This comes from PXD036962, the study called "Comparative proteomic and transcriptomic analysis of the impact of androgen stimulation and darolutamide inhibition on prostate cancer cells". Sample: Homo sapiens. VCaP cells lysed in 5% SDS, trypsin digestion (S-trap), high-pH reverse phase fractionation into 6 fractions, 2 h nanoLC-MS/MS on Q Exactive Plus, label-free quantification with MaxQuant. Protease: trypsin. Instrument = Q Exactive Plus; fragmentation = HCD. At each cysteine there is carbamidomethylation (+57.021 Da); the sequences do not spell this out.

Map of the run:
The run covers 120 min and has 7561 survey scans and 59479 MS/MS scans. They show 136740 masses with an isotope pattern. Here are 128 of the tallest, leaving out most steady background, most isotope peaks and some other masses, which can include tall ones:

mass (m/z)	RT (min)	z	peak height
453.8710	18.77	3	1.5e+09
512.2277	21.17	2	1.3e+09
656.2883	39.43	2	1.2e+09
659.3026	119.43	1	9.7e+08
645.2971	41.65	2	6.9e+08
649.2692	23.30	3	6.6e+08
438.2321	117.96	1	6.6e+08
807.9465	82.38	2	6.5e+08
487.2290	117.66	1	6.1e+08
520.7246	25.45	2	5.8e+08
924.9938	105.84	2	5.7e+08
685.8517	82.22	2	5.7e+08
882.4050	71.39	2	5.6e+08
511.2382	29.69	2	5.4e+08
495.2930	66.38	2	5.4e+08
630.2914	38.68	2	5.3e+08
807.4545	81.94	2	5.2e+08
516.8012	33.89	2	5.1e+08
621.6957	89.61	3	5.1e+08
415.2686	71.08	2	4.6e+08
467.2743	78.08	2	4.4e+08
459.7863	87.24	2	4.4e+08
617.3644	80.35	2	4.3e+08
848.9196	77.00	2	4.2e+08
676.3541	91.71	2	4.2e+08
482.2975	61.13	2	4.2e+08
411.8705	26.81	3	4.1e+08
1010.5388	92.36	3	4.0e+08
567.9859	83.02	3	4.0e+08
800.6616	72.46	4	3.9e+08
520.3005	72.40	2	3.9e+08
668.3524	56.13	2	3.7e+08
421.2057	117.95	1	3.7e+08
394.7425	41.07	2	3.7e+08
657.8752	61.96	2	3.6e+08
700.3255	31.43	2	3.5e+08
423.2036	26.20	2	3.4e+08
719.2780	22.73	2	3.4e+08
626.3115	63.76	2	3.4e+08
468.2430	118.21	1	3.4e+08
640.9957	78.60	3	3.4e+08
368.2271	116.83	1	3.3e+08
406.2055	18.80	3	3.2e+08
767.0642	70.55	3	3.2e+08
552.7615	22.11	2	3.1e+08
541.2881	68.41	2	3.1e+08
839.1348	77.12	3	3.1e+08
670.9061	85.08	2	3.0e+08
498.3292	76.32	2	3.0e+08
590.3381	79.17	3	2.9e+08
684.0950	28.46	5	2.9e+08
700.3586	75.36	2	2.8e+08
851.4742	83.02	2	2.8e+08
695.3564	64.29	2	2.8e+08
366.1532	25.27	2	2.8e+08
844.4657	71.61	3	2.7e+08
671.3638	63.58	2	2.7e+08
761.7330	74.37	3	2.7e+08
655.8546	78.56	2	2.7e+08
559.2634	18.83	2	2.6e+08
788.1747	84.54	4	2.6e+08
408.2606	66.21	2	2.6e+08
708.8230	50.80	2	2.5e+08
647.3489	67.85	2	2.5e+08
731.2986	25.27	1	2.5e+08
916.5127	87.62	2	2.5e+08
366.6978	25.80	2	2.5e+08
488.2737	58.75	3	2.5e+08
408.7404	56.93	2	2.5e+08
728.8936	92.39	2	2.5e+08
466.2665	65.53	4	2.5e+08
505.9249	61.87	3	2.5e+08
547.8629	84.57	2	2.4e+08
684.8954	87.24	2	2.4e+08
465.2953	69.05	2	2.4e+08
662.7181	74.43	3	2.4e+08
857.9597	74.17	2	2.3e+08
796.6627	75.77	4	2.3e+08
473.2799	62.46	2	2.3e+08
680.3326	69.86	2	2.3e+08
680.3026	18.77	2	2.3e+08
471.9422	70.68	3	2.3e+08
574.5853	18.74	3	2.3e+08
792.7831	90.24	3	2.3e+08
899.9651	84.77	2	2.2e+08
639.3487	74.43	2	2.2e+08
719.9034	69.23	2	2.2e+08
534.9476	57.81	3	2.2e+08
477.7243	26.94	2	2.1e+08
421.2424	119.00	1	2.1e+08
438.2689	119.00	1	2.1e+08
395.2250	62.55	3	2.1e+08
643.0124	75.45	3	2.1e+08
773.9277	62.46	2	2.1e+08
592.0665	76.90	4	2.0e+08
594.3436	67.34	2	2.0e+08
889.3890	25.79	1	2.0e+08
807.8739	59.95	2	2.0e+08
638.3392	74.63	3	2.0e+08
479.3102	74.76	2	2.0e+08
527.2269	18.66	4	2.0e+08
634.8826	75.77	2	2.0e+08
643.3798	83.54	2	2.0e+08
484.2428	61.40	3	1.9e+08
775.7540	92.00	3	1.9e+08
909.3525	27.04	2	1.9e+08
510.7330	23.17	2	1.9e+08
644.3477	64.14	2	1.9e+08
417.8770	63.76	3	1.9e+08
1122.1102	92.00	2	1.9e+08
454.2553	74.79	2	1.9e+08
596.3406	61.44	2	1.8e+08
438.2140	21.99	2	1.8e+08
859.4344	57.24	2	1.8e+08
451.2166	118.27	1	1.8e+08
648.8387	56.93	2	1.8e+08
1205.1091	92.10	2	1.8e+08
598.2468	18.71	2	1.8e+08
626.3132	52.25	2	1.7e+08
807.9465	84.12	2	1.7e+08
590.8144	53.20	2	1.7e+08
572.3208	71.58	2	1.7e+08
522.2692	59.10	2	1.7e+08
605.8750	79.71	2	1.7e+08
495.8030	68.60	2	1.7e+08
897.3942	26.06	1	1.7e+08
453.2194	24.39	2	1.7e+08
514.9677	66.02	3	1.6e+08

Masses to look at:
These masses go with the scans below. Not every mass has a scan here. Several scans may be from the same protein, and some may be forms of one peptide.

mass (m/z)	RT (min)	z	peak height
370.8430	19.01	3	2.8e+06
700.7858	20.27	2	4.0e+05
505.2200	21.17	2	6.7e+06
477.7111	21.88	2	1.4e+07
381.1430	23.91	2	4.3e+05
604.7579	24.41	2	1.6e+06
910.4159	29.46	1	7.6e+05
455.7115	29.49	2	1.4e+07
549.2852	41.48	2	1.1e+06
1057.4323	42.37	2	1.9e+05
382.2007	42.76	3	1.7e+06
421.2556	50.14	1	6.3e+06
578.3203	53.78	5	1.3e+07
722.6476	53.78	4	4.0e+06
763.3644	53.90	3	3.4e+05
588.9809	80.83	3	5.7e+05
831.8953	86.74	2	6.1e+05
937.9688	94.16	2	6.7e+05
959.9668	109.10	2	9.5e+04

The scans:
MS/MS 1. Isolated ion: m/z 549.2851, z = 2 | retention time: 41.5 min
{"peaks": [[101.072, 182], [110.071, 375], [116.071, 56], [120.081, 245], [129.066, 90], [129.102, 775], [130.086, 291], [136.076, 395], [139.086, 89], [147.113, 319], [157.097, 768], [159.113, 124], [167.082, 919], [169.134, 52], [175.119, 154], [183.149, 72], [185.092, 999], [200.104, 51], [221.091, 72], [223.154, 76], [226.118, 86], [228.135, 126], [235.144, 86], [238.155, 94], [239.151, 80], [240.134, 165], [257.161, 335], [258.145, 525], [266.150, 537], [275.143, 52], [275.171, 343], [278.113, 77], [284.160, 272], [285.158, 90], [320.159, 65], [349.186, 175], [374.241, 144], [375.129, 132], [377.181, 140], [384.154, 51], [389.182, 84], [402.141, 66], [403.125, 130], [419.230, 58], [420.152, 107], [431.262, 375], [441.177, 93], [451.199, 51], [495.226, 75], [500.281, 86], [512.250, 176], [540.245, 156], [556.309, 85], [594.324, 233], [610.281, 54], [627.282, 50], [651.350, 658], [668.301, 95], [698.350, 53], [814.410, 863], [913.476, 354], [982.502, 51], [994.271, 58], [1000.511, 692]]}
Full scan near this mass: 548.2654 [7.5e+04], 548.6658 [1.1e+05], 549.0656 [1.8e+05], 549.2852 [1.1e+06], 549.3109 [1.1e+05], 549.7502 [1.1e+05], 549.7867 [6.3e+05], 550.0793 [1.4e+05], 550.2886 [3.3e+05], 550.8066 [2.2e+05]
Interpretation: PSVYGYGVQK (near certain)
Protein: Far upstream element-binding protein 3 (FUBP3, Q96I24)
Assignments: 147.113 [y1]; 275.171 [y2]; 374.241 [y3]; 431.262 [y4]; 594.324 [y5]; 651.350 [y6]; 814.410 [y7]; 913.476 [y8]; 1000.511 [y9]; 185.092 [b2]; 284.160 [b3]; 129.102 [y1-H2O]; 130.086 [y1-NH3]; 257.161 [y2-H2O]; 258.145 [y2-NH3]; 982.502 [y9-H2O]; 167.082 [b2-H2O]; 266.150 [b3-H2O]; 157.097 [a2]; 221.091 [int. YG]; 228.135 [int. VQ]; 278.113 [int. GYG]; 285.158 [int. GVQ]; 320.159 [int. VYG]; 377.181 [int. GYGV]; 384.154 [int. YGY]; 441.177 [int. YGYG]; 101.072 [imm(Q)]; 136.076 [imm(Y)]

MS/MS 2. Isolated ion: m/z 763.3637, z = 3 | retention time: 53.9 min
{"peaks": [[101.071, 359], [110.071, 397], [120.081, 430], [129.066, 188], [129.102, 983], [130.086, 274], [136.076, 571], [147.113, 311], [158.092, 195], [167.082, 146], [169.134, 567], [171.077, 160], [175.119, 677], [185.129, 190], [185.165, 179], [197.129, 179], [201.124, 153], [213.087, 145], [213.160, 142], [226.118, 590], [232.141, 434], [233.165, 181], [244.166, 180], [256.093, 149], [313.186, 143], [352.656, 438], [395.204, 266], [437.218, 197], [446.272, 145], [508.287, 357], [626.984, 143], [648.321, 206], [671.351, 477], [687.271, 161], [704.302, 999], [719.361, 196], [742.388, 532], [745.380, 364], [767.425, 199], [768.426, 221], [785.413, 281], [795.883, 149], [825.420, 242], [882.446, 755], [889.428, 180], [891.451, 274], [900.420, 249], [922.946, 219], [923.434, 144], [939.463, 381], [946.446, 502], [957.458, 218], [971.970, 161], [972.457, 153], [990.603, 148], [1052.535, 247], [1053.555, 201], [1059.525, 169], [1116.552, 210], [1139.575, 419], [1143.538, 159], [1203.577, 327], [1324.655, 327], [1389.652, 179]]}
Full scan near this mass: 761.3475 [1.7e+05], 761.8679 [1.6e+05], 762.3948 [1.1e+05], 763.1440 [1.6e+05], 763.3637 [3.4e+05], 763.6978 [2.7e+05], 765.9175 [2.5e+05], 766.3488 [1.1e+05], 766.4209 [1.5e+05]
Interpretation: KAADM(+15.99)GNPVGQSGLGM(+15.99)AYLYGR (near certain)
Protein: Protein sel-1 homolog 1 (SEL1L, Q9UBV2)
Assignments: 175.119 [y1]; 232.141 [y2]; 395.204 [y3]; 508.287 [y4]; 671.351 [y5]; 742.388 [y6]; 889.428 [y7]; 946.446 [y8]; 1059.525 [y9]; 1116.552 [y10]; 1203.577 [y11]; 704.302 [b7]; 352.656 [b7^2]; 900.420 [b9]; 158.092 [y1-NH3]; 825.420 [y7-CH4SO]; 882.446 [y8-CH4SO]; 687.271 [b7-NH3]; 101.071 [imm(Q)]; 136.076 [imm(Y)]

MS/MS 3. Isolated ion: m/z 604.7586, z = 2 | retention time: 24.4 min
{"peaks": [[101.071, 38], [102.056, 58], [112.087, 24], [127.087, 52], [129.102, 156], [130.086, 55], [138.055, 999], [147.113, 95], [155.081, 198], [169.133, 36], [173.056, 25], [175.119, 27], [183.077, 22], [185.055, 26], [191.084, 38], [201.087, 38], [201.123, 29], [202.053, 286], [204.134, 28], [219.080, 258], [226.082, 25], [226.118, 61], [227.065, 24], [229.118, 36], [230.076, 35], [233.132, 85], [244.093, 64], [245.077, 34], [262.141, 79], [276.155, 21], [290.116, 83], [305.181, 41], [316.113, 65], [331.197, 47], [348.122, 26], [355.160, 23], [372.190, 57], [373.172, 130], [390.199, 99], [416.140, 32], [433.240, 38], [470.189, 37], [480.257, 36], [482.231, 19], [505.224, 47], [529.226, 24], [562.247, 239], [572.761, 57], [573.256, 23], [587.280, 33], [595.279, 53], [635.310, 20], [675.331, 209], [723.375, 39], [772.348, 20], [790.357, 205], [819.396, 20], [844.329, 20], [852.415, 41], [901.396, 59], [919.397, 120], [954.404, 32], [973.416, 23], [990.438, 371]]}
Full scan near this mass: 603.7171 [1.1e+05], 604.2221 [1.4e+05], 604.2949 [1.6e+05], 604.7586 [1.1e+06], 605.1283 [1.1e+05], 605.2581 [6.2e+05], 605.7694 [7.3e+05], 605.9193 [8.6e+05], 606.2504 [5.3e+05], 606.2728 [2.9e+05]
Interpretation: AM(+15.99)AEDLGDQDK (near certain)
Protein: RNA polymerase-associated protein RTF1 homolog (RTF1, Q92541)
Assignments: 147.113 [y1]; 262.141 [y2]; 390.199 [y3]; 505.224 [y4]; 562.247 [y5]; 675.331 [y6]; 790.357 [y7]; 919.397 [y8]; 990.438 [y9]; 219.080 [b2]; 290.116 [b3]; 129.102 [y1-H2O]; 130.086 [y1-NH3]; 372.190 [y3-H2O]; 373.172 [y3-NH3]; 772.348 [y7-H2O]; 901.396 [y8-H2O]; 973.416 [y9-NH3]; 155.081 [b2-CH4SO]; 226.118 [b3-CH4SO]; 355.160 [b4-CH4SO]; 470.189 [b5-CH4SO]; 191.084 [a2]; 572.761 [precursor-CH4SO^2]; 173.056 [int. GD]; 183.077 [int. AE-H2O]; 201.087 [int. AE]; 201.123 [int. DL-CO]; 227.065 [int. ED-H2O]; 229.118 [int. DL]; 244.093 [int. DQ]; 245.077 [int. ED]; 316.113 [int. AED]; 348.122 [int. M(+15.99)AE]; 416.140 [int. GDQD]; 101.071 [imm(Q)]; 102.056 [imm(E)]

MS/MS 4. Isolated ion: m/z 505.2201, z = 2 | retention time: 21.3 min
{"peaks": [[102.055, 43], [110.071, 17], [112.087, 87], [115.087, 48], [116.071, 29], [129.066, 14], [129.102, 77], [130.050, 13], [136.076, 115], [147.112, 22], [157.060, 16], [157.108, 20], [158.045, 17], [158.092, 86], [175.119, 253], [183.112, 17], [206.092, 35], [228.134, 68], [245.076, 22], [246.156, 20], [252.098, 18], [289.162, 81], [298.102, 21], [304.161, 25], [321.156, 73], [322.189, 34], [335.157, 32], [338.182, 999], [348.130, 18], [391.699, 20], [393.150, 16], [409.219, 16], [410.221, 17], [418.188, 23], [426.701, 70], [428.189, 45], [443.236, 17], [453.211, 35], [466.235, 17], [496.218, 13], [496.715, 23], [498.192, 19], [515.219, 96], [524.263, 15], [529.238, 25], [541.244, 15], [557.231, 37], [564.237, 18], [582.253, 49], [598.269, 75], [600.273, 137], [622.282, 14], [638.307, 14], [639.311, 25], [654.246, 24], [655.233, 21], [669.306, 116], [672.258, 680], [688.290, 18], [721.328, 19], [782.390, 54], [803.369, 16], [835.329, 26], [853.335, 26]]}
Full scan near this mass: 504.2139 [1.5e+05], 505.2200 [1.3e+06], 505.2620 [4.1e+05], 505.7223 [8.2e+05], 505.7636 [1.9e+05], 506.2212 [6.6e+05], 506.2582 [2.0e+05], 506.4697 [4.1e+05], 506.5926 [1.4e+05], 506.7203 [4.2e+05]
Interpretation: (+27.99)-ENREDYR (very likely)
Protein: Stress-induced-phosphoprotein 1 (STIP1, P31948)
Assignments: 175.119 [y1]; 338.182 [y2]; 453.211 [y3]; 582.253 [y4]; 426.701 [y6^2]; 158.045 [b1]; 428.189 [b3]; 557.231 [b4]; 672.258 [b5]; 835.329 [b6]; 157.108 [y1-H2O]; 158.092 [y1-NH3]; 321.156 [y2-NH3]; 564.237 [y4-H2O]; 721.328 [y5-NH3]; 418.188 [y6-NH3^2]; 654.246 [b5-H2O]; 655.233 [b5-NH3]; 130.050 [a1]; 529.238 [a4]; 496.218 [precursor-H2O^2]; 245.076 [int. ED]; 515.219 [int. NRED]; 102.055 [imm(E)]; 112.087 [imm(R-NH3)]; 136.076 [imm(Y)]

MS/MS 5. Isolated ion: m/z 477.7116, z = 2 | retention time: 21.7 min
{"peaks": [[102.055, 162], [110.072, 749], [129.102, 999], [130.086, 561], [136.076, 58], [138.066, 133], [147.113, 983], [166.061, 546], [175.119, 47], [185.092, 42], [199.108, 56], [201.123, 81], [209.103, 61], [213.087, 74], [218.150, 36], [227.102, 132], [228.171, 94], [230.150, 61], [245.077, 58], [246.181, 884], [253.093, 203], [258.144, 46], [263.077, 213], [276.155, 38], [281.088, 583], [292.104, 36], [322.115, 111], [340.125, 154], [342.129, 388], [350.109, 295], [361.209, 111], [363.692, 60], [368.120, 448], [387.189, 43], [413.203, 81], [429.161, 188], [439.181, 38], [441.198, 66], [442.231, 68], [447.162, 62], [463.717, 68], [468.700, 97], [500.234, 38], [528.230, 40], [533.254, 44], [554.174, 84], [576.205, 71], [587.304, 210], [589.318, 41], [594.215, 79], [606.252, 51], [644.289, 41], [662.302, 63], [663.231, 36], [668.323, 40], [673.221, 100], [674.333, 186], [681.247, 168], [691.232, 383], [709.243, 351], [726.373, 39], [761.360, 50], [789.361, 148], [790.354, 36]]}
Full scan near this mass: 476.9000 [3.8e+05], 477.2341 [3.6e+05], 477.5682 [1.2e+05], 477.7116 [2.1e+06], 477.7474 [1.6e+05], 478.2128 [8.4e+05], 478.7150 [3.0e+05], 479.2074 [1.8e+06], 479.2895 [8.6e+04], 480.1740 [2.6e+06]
Interpretation: (+27.99)-HDSPEDVK (very likely)
Protein: Stress-induced-phosphoprotein 1 (STIP1, P31948)
Assignments: 147.113 [y1]; 246.181 [y2]; 361.209 [y3]; 587.304 [y5]; 674.333 [y6]; 789.361 [y7]; 166.061 [b1]; 281.088 [b2]; 368.120 [b3]; 594.215 [b5]; 709.243 [b6]; 129.102 [y1-H2O]; 130.086 [y1-NH3]; 228.171 [y2-H2O]; 263.077 [b2-H2O]; 350.109 [b3-H2O]; 447.162 [b4-H2O]; 576.205 [b5-H2O]; 691.232 [b6-H2O]; 138.066 [a1]; 253.093 [a2]; 340.125 [a3]; 681.247 [a6]; 185.092 [int. SP]; 199.108 [int. PE-CO]; 227.102 [int. PE]; 245.077 [int. ED]; 342.129 [int. PED]; 429.161 [int. DSPE]; 441.198 [int. PEDV]; 102.055 [imm(E)]; 110.072 [imm(H)]

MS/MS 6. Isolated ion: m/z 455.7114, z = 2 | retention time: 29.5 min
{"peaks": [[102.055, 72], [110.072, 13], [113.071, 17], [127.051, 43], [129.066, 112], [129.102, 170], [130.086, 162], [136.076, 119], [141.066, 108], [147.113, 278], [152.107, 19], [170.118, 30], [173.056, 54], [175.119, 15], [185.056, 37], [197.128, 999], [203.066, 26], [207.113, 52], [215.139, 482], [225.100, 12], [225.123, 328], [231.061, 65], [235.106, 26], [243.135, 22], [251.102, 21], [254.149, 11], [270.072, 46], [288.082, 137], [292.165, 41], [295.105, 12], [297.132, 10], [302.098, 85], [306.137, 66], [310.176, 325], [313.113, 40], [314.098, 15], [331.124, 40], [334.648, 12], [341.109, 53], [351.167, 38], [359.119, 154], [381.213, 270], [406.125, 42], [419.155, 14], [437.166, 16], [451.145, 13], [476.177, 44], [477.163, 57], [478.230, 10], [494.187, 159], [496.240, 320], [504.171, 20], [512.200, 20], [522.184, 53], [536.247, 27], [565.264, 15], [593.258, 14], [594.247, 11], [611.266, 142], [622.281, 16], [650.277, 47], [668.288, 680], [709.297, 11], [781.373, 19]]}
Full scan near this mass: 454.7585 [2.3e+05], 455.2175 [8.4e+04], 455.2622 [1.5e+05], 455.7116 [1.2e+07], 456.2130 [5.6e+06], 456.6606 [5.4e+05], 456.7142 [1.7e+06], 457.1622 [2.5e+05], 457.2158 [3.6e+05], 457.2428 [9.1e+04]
Interpretation: ELGN(+0.98)DAYK (near certain)
Protein: Stress-induced-phosphoprotein 1 (STIP1, P31948)
Assignments: 147.113 [y1]; 310.176 [y2]; 381.213 [y3]; 496.240 [y4]; 611.266 [y5]; 306.137 [y5^2]; 668.288 [y6]; 334.648 [y6^2]; 781.373 [y7]; 243.135 [b2]; 129.102 [y1-H2O]; 130.086 [y1-NH3]; 292.165 [y2-H2O]; 478.230 [y4-H2O]; 593.258 [y5-H2O]; 297.132 [y5-H2O^2]; 650.277 [y6-H2O]; 225.123 [b2-H2O]; 512.200 [b5-H2O]; 102.055 [a1]; 215.139 [a2]; 173.056 [int. GN(+0.98)]; 203.066 [int. N(+0.98)D-CO]; 207.113 [int. AY-CO]; 231.061 [int. N(+0.98)D]; 235.106 [int. AY]; 288.082 [int. GN(+0.98)D]; 302.098 [int. N(+0.98)DA]; 359.119 [int. GN(+0.98)DA]; 136.076 [imm(Y)]

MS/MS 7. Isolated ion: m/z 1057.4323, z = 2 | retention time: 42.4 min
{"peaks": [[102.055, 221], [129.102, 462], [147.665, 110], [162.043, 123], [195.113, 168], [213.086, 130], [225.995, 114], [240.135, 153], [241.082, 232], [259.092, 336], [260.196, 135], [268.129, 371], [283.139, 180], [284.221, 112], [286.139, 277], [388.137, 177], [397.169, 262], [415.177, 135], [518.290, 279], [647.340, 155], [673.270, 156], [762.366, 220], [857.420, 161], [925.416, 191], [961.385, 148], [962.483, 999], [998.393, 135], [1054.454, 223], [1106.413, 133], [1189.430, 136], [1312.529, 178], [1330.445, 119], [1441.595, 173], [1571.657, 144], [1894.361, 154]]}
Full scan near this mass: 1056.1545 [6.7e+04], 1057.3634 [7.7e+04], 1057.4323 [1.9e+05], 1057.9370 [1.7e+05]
Interpretation: (+27.99)-KEEEEEEEEYDEGSNLK (very likely)
Protein: Malectin (MLEC, Q14165)
Assignments: 260.196 [y2]; 518.290 [y5]; 647.340 [y6]; 762.366 [y7]; 925.416 [y8]; 1054.454 [y9]; 1312.529 [y11]; 1441.595 [y12]; 286.139 [b2]; 415.177 [b3]; 673.270 [b5]; 1189.430 [b9]; 268.129 [b2-H2O]; 397.169 [b3-H2O]; 129.102 [a1]; 241.082 [int. EE-H2O]; 259.092 [int. EE]; 102.055 [imm(E)]

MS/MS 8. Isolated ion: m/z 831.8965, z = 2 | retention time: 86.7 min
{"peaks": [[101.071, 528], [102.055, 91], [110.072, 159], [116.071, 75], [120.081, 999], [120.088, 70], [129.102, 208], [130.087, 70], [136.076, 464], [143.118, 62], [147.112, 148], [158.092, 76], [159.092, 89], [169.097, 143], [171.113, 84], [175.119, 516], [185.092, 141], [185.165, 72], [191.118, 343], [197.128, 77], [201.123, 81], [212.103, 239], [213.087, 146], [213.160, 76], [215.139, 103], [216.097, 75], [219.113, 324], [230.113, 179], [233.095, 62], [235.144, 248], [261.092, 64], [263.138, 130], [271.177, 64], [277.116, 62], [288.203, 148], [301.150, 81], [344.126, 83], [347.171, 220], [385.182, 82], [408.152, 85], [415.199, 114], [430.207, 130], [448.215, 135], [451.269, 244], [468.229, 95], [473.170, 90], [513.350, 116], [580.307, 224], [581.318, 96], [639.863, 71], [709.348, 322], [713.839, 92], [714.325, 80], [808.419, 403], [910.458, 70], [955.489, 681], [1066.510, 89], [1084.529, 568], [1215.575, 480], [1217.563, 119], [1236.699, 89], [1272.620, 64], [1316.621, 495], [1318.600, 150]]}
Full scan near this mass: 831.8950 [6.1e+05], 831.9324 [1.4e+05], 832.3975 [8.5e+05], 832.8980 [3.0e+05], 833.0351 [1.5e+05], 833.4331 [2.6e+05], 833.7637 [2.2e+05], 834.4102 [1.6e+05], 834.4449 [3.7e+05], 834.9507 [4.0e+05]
Interpretation: FAQTMEFVEEYLR (near certain)
Protein: Inositol 1,4,5-trisphosphate-gated calcium channel ITPR1 (ITPR1, Q14643)
Assignments: 175.119 [y1]; 288.203 [y2]; 451.269 [y3]; 580.307 [y4]; 709.348 [y5]; 808.419 [y6]; 955.489 [y7]; 1084.529 [y8]; 1215.575 [y9]; 1316.621 [y10]; 219.113 [b2]; 347.171 [b3]; 448.215 [b4]; 158.092 [y1-NH3]; 271.177 [y2-NH3]; 1066.510 [y8-H2O]; 713.839 [y11-H2O^2]; 714.325 [y11-NH3^2]; 430.207 [b4-H2O]; 191.118 [a2]; 212.103 [int. QT-H2O]; 230.113 [int. QT]; 233.095 [int. TM]; 261.092 [int. ME]; 277.116 [int. EF]; 301.150 [int. AQT]; 101.071 [imm(Q)]; 102.055 [imm(E)]; 120.081 [imm(F)]; 136.076 [imm(Y)]

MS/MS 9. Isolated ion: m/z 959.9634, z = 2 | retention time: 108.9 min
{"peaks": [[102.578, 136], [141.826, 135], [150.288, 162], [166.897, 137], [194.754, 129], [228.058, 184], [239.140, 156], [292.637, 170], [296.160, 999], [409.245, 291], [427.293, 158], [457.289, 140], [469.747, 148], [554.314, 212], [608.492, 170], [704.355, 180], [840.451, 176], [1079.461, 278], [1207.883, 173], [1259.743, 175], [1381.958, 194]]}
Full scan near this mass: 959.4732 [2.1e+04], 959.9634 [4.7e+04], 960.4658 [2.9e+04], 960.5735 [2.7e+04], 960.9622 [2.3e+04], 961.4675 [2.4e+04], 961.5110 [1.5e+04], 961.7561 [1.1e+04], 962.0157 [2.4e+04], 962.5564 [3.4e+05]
Interpretation: (+27.99)-LPGLLGNFPGPFEEEM(+15.99)K (long shot)
Protein: Acid ceramidase (ASAH1, Q13510), if the peptide is right
Assignments: 1079.461 [y9]; 239.140 [b2]; 296.160 [b3]; 409.245 [b4]; 840.451 [b8]

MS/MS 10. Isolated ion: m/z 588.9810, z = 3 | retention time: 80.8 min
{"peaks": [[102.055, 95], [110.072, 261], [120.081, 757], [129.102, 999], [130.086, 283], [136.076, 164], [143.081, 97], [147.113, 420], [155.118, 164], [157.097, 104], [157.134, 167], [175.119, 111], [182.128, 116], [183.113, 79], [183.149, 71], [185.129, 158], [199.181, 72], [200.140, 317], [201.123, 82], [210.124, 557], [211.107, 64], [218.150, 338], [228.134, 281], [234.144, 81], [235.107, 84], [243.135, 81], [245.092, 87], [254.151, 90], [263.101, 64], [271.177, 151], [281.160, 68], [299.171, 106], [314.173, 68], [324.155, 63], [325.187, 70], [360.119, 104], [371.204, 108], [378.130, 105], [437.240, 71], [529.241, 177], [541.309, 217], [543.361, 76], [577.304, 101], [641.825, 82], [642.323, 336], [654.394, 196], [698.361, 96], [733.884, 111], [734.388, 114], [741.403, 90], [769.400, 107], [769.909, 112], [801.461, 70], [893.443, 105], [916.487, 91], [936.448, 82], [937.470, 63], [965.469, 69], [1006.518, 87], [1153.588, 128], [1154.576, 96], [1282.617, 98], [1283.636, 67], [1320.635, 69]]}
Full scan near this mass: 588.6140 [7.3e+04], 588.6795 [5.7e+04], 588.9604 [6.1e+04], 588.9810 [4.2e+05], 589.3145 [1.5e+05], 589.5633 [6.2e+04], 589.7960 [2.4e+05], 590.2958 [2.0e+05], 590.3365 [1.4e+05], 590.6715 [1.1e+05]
Interpretation: (+27.99)-KAAALEFLNRFEEAK (very likely)
Protein: Stress-induced-phosphoprotein 1 (STIP1, P31948)
Assignments: 147.113 [y1]; 218.150 [y2]; 893.443 [y7]; 1006.518 [y8]; 1153.588 [y9]; 577.304 [y9^2]; 641.825 [y10^2]; 698.361 [y11^2]; 733.884 [y12^2]; 769.400 [y13^2]; 157.097 [b1]; 228.134 [b2]; 299.171 [b3]; 130.086 [y1-NH3]; 201.123 [y2-NH3]; 210.124 [b2-H2O]; 211.107 [b2-NH3]; 281.160 [b3-H2O]; 741.403 [b7-H2O]; 371.204 [b7-H2O^2]; 129.102 [a1]; 200.140 [a2]; 271.177 [a3]; 143.081 [int. AA]; 157.134 [int. AL-CO]; 185.129 [int. AL]; 243.135 [int. LE]; 314.173 [int. ALE]; 102.055 [imm(E)]; 120.081 [imm(F)]; 734.388 [y12^2 M+1]; 769.909 [y13^2 M+1]

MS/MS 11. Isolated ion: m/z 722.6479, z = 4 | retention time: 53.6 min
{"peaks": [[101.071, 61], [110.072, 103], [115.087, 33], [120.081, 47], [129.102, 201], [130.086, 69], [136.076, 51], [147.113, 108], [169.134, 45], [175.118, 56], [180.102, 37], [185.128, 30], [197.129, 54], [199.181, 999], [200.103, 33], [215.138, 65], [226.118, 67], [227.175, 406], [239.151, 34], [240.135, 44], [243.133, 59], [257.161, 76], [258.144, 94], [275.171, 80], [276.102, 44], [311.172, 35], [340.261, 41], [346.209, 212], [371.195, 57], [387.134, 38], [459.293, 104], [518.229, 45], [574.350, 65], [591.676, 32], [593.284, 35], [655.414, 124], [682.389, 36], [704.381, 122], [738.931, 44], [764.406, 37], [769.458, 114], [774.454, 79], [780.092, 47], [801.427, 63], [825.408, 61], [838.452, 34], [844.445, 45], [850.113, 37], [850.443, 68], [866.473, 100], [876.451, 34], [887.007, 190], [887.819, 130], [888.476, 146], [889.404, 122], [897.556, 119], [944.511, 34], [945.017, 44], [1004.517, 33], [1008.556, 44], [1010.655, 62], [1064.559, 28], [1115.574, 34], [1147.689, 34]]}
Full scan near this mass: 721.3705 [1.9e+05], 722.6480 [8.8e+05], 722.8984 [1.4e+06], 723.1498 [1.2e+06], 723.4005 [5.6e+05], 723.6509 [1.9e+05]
Interpretation: LILEQM(+15.99)QKDPQALSEHLKNPVIAQK (near certain)
Protein: Stress-induced-phosphoprotein 1 (STIP1, P31948)
Assignments: 147.113 [y1]; 275.171 [y2]; 346.209 [y3]; 459.293 [y4]; 655.414 [y6]; 769.458 [y7]; 897.556 [y8]; 1010.655 [y9]; 1147.689 [y10]; 574.350 [y10^2]; 682.389 [y12^2]; 738.931 [y13^2]; 774.454 [y14^2]; 887.007 [y16^2]; 591.676 [y16^3]; 944.511 [y17^2]; 1008.556 [y18^2]; 764.406 [y20^3]; 850.113 [y22^3]; 887.819 [y23^3]; 227.175 [b2]; 340.261 [b3]; 1115.574 [b9]; 129.102 [y1-H2O]; 130.086 [y1-NH3]; 257.161 [y2-H2O]; 258.144 [y2-NH3]; 199.181 [a2]; 169.134 [int. PV-CO]; 185.128 [int. AL]; 197.129 [int. PV]; 200.103 [int. QA]; 215.138 [int. LE-CO]; 226.118 [int. PQ]; 243.133 [int. LE]; 276.102 [int. QM(+15.99)]; 311.172 [int. NPV]; 371.195 [int. LEQ]; 518.229 [int. LEQM(+15.99)]; 101.071 [imm(Q)]; 110.072 [imm(H)]; 850.443 [y22^3 M+1]; 945.017 [y17^2 M+1]

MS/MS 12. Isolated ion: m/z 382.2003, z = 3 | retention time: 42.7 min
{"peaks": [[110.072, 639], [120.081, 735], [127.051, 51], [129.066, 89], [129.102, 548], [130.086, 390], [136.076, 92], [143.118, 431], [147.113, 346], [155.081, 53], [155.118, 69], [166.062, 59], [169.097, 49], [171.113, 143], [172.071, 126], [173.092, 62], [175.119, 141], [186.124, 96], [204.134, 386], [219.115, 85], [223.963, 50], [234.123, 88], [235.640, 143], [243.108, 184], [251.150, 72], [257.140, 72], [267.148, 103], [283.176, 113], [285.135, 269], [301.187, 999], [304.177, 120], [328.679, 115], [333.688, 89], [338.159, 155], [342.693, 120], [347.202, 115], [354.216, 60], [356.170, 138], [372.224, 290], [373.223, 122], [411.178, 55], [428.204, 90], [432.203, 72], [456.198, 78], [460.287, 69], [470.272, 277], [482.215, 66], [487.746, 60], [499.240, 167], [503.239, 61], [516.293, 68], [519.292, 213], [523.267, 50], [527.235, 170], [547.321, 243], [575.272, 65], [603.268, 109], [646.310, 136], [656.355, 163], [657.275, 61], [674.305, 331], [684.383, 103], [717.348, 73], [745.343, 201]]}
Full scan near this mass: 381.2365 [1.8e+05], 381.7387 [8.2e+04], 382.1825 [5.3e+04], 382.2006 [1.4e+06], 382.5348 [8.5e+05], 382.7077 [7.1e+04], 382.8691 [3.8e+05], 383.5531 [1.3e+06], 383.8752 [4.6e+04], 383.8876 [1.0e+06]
Interpretation: VAGNFHFAPGK (near certain)
Protein: Endoplasmic reticulum-Golgi intermediate compartment protein 3 (ERGIC3, Q9Y282)
Assignments: 147.113 [y1]; 204.134 [y2]; 301.187 [y3]; 372.224 [y4]; 519.292 [y5]; 656.355 [y6]; 328.679 [y6^2]; 487.746 [y9^2]; 523.267 [y10^2]; 171.113 [b2]; 129.102 [y1-H2O]; 130.086 [y1-NH3]; 186.124 [y2-H2O]; 283.176 [y3-H2O]; 354.216 [y4-H2O]; 143.118 [a2]; 129.066 [int. AG]; 155.081 [int. PG]; 169.097 [int. AP]; 172.071 [int. GN]; 243.108 [int. AGN]; 257.140 [int. FH-CO]; 285.135 [int. FH]; 356.170 [int. HFA]; 432.203 [int. FHF]; 456.198 [int. GNFH]; 503.239 [int. FHFA]; 110.072 [imm(H)]; 120.081 [imm(F)]

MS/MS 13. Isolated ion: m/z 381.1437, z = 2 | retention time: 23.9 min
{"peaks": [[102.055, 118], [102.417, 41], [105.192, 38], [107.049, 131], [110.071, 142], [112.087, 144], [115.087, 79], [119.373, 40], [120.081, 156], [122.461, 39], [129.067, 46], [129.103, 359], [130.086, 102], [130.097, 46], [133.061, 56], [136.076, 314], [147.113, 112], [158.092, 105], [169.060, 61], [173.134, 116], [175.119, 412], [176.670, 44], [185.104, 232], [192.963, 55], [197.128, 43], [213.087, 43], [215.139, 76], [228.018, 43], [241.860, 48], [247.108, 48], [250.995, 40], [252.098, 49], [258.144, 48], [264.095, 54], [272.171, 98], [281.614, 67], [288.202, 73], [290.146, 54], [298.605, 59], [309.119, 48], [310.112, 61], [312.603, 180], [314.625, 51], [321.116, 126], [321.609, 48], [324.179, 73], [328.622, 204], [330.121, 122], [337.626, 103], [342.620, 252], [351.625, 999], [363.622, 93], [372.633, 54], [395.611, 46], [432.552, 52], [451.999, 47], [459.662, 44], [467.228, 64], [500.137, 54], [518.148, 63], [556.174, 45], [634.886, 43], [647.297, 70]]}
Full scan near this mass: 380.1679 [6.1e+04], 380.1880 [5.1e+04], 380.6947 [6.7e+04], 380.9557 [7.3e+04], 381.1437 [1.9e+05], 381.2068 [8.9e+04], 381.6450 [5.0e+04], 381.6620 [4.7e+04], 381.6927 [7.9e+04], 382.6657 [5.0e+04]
Interpretation: not identified

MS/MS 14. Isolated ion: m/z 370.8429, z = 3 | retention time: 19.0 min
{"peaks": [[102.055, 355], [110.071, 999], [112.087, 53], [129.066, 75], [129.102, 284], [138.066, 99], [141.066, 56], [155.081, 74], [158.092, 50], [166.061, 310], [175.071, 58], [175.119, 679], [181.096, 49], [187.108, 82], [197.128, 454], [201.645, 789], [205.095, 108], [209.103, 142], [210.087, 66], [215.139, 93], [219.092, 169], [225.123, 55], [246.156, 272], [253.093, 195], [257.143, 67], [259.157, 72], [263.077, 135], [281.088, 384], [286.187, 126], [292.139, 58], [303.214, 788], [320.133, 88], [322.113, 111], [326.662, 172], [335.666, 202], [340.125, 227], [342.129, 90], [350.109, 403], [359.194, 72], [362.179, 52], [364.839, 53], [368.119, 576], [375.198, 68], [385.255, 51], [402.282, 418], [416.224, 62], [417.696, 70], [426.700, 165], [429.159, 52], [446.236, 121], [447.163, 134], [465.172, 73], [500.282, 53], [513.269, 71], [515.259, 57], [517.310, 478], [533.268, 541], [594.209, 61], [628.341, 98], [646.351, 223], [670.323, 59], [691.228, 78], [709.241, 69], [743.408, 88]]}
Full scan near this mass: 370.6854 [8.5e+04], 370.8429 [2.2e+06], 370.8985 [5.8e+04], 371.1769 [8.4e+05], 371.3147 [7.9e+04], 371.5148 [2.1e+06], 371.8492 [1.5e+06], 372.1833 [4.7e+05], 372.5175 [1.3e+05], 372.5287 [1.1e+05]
Against scan 5, the neutral mass is about 156.10 Da heavier. Recurring here: scan 5's b1, b2, b3, b5 and b6. Shifted by that mass: scan 5's y1 to 303.214 (y2 here), y2 to 402.282 (y3 here), y3 to 517.310 (y4 here), y5 to 743.408 (y6 here).
Interpretation: (+27.99)-HDSPEDVKR (very likely)
Protein: Stress-induced-phosphoprotein 1 (STIP1, P31948)
Assignments: 175.119 [y1]; 303.214 [y2]; 402.282 [y3]; 201.645 [y3^2]; 517.310 [y4]; 259.157 [y4^2]; 646.351 [y5]; 743.408 [y6]; 166.061 [b1]; 281.088 [b2]; 368.119 [b3]; 465.172 [b4]; 594.209 [b5]; 709.241 [b6]; 158.092 [y1-NH3]; 286.187 [y2-NH3]; 385.255 [y3-NH3]; 500.282 [y4-NH3]; 628.341 [y5-H2O]; 263.077 [b2-H2O]; 350.109 [b3-H2O]; 447.163 [b4-H2O]; 691.228 [b6-H2O]; 138.066 [a1]; 253.093 [a2]; 340.125 [a3]; 364.839 [precursor-H2O^3]; 342.129 [int. PED]; 429.159 [int. DSPE]; 102.055 [imm(E)]; 110.071 [imm(H)]; 112.087 [imm(R-NH3)]

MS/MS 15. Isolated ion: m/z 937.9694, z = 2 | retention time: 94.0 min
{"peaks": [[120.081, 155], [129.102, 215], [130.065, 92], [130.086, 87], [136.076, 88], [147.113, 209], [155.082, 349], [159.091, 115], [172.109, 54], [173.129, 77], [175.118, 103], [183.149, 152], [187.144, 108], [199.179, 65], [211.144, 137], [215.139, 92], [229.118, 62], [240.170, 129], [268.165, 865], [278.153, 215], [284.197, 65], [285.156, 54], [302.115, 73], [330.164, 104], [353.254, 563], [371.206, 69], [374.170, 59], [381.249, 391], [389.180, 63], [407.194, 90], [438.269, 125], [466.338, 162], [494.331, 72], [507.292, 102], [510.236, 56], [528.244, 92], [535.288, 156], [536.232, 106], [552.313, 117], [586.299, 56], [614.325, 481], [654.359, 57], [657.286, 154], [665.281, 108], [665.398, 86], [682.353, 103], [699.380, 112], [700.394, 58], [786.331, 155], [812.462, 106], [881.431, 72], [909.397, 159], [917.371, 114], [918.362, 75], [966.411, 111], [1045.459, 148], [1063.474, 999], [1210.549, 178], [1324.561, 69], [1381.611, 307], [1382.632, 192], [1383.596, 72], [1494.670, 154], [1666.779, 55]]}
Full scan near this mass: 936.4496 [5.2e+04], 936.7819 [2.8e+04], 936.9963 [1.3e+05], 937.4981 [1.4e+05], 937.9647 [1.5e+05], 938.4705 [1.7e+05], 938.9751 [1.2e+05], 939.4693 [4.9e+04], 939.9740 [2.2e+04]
Interpretation: LPGLLGNFPGPFEEEMK (near certain)
Protein: Acid ceramidase (ASAH1, Q13510)
Assignments: 147.113 [y1]; 278.153 [y2]; 407.194 [y3]; 536.232 [y4]; 665.281 [y5]; 909.397 [y7]; 966.411 [y8]; 1063.474 [y9]; 1210.549 [y10]; 1381.611 [y12]; 1494.670 [y13]; 881.431 [y16^2]; 211.144 [b2]; 268.165 [b3]; 381.249 [b4]; 494.331 [b5]; 665.398 [b7]; 812.462 [b8]; 129.102 [y1-H2O]; 130.086 [y1-NH3]; 389.180 [y3-H2O]; 1045.459 [y9-H2O]; 183.149 [a2]; 240.170 [a3]; 353.254 [a4]; 466.338 [a5]; 155.082 [int. PG]; 284.197 [int. GLL]; 285.156 [int. LGN]; 374.170 [int. PFE]; 438.269 [int. PGLLG]; 528.244 [int. PGPFE]; 552.313 [int. PGLLGN]; 657.286 [int. PGPFEE]; 120.081 [imm(F)]

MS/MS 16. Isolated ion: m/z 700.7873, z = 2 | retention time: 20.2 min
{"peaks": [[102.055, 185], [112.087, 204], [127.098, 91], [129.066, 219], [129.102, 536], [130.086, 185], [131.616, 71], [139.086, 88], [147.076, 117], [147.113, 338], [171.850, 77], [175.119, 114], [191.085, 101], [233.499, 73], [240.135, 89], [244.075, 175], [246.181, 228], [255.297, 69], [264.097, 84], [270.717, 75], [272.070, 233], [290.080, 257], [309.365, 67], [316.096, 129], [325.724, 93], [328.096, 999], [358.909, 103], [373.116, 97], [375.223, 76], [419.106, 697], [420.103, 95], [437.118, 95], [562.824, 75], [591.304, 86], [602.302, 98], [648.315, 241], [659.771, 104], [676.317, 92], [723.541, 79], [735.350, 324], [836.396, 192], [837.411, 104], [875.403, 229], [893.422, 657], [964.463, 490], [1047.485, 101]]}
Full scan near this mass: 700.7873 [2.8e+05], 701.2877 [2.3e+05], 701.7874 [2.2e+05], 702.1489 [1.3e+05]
Interpretation: ECM(+15.99)AGTSGSEEVK (near certain)
Protein: Kinectin (KTN1, Q86UP2)
Assignments: 147.113 [y1]; 246.181 [y2]; 375.223 [y3]; 591.304 [y5]; 648.315 [y6]; 735.350 [y7]; 836.396 [y8]; 893.422 [y9]; 964.463 [y10]; 290.080 [b2]; 437.118 [b3]; 129.102 [y1-H2O]; 130.086 [y1-NH3]; 875.403 [y9-H2O]; 272.070 [b2-H2O]; 373.116 [b3-CH4SO]; 419.106 [b3-H2O]; 102.055 [a1]; 129.066 [int. AG]

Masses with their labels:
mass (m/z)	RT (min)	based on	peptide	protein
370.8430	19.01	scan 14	(+27.99)-HDSPEDVKR	STIP1
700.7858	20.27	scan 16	ECM(+15.99)AGTSGSEEVK	KTN1
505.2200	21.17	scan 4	(+27.99)-ENREDYR	STIP1
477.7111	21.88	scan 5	(+27.99)-HDSPEDVK	STIP1
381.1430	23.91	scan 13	not assigned	-
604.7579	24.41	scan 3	AM(+15.99)AEDLGDQDK	RTF1
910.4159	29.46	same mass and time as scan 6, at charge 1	ELGN(+0.98)DAYK	STIP1
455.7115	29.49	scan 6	ELGN(+0.98)DAYK	STIP1
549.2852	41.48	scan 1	PSVYGYGVQK	FUBP3
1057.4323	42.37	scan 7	(+27.99)-KEEEEEEEEYDEGSNLK	MLEC
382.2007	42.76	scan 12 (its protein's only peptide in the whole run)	VAGNFHFAPGK	ERGIC3 (rests on one peptide)
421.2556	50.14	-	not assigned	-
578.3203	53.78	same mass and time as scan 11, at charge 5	LILEQM(+15.99)QKDPQALSEHLKNPVIAQK	STIP1
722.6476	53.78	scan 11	LILEQM(+15.99)QKDPQALSEHLKNPVIAQK	STIP1
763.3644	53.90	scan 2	KAADM(+15.99)GNPVGQSGLGM(+15.99)AYLYGR	SEL1L
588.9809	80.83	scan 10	(+27.99)-KAAALEFLNRFEEAK	STIP1
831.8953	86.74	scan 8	FAQTMEFVEEYLR	ITPR1
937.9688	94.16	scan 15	LPGLLGNFPGPFEEEMK	ASAH1
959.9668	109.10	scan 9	(+27.99)-LPGLLGNFPGPFEEEM(+15.99)K (only a guess)	ASAH1, if the peptide is right

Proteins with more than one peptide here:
- Scans 4, 5, 6, 10, 11 and 14: 6 peptides of Stress-induced-phosphoprotein 1 (STIP1, P31948). These scans cover residues 78-92, 230-237, 291-297, 479-487 and 506-530 of its 543 residues.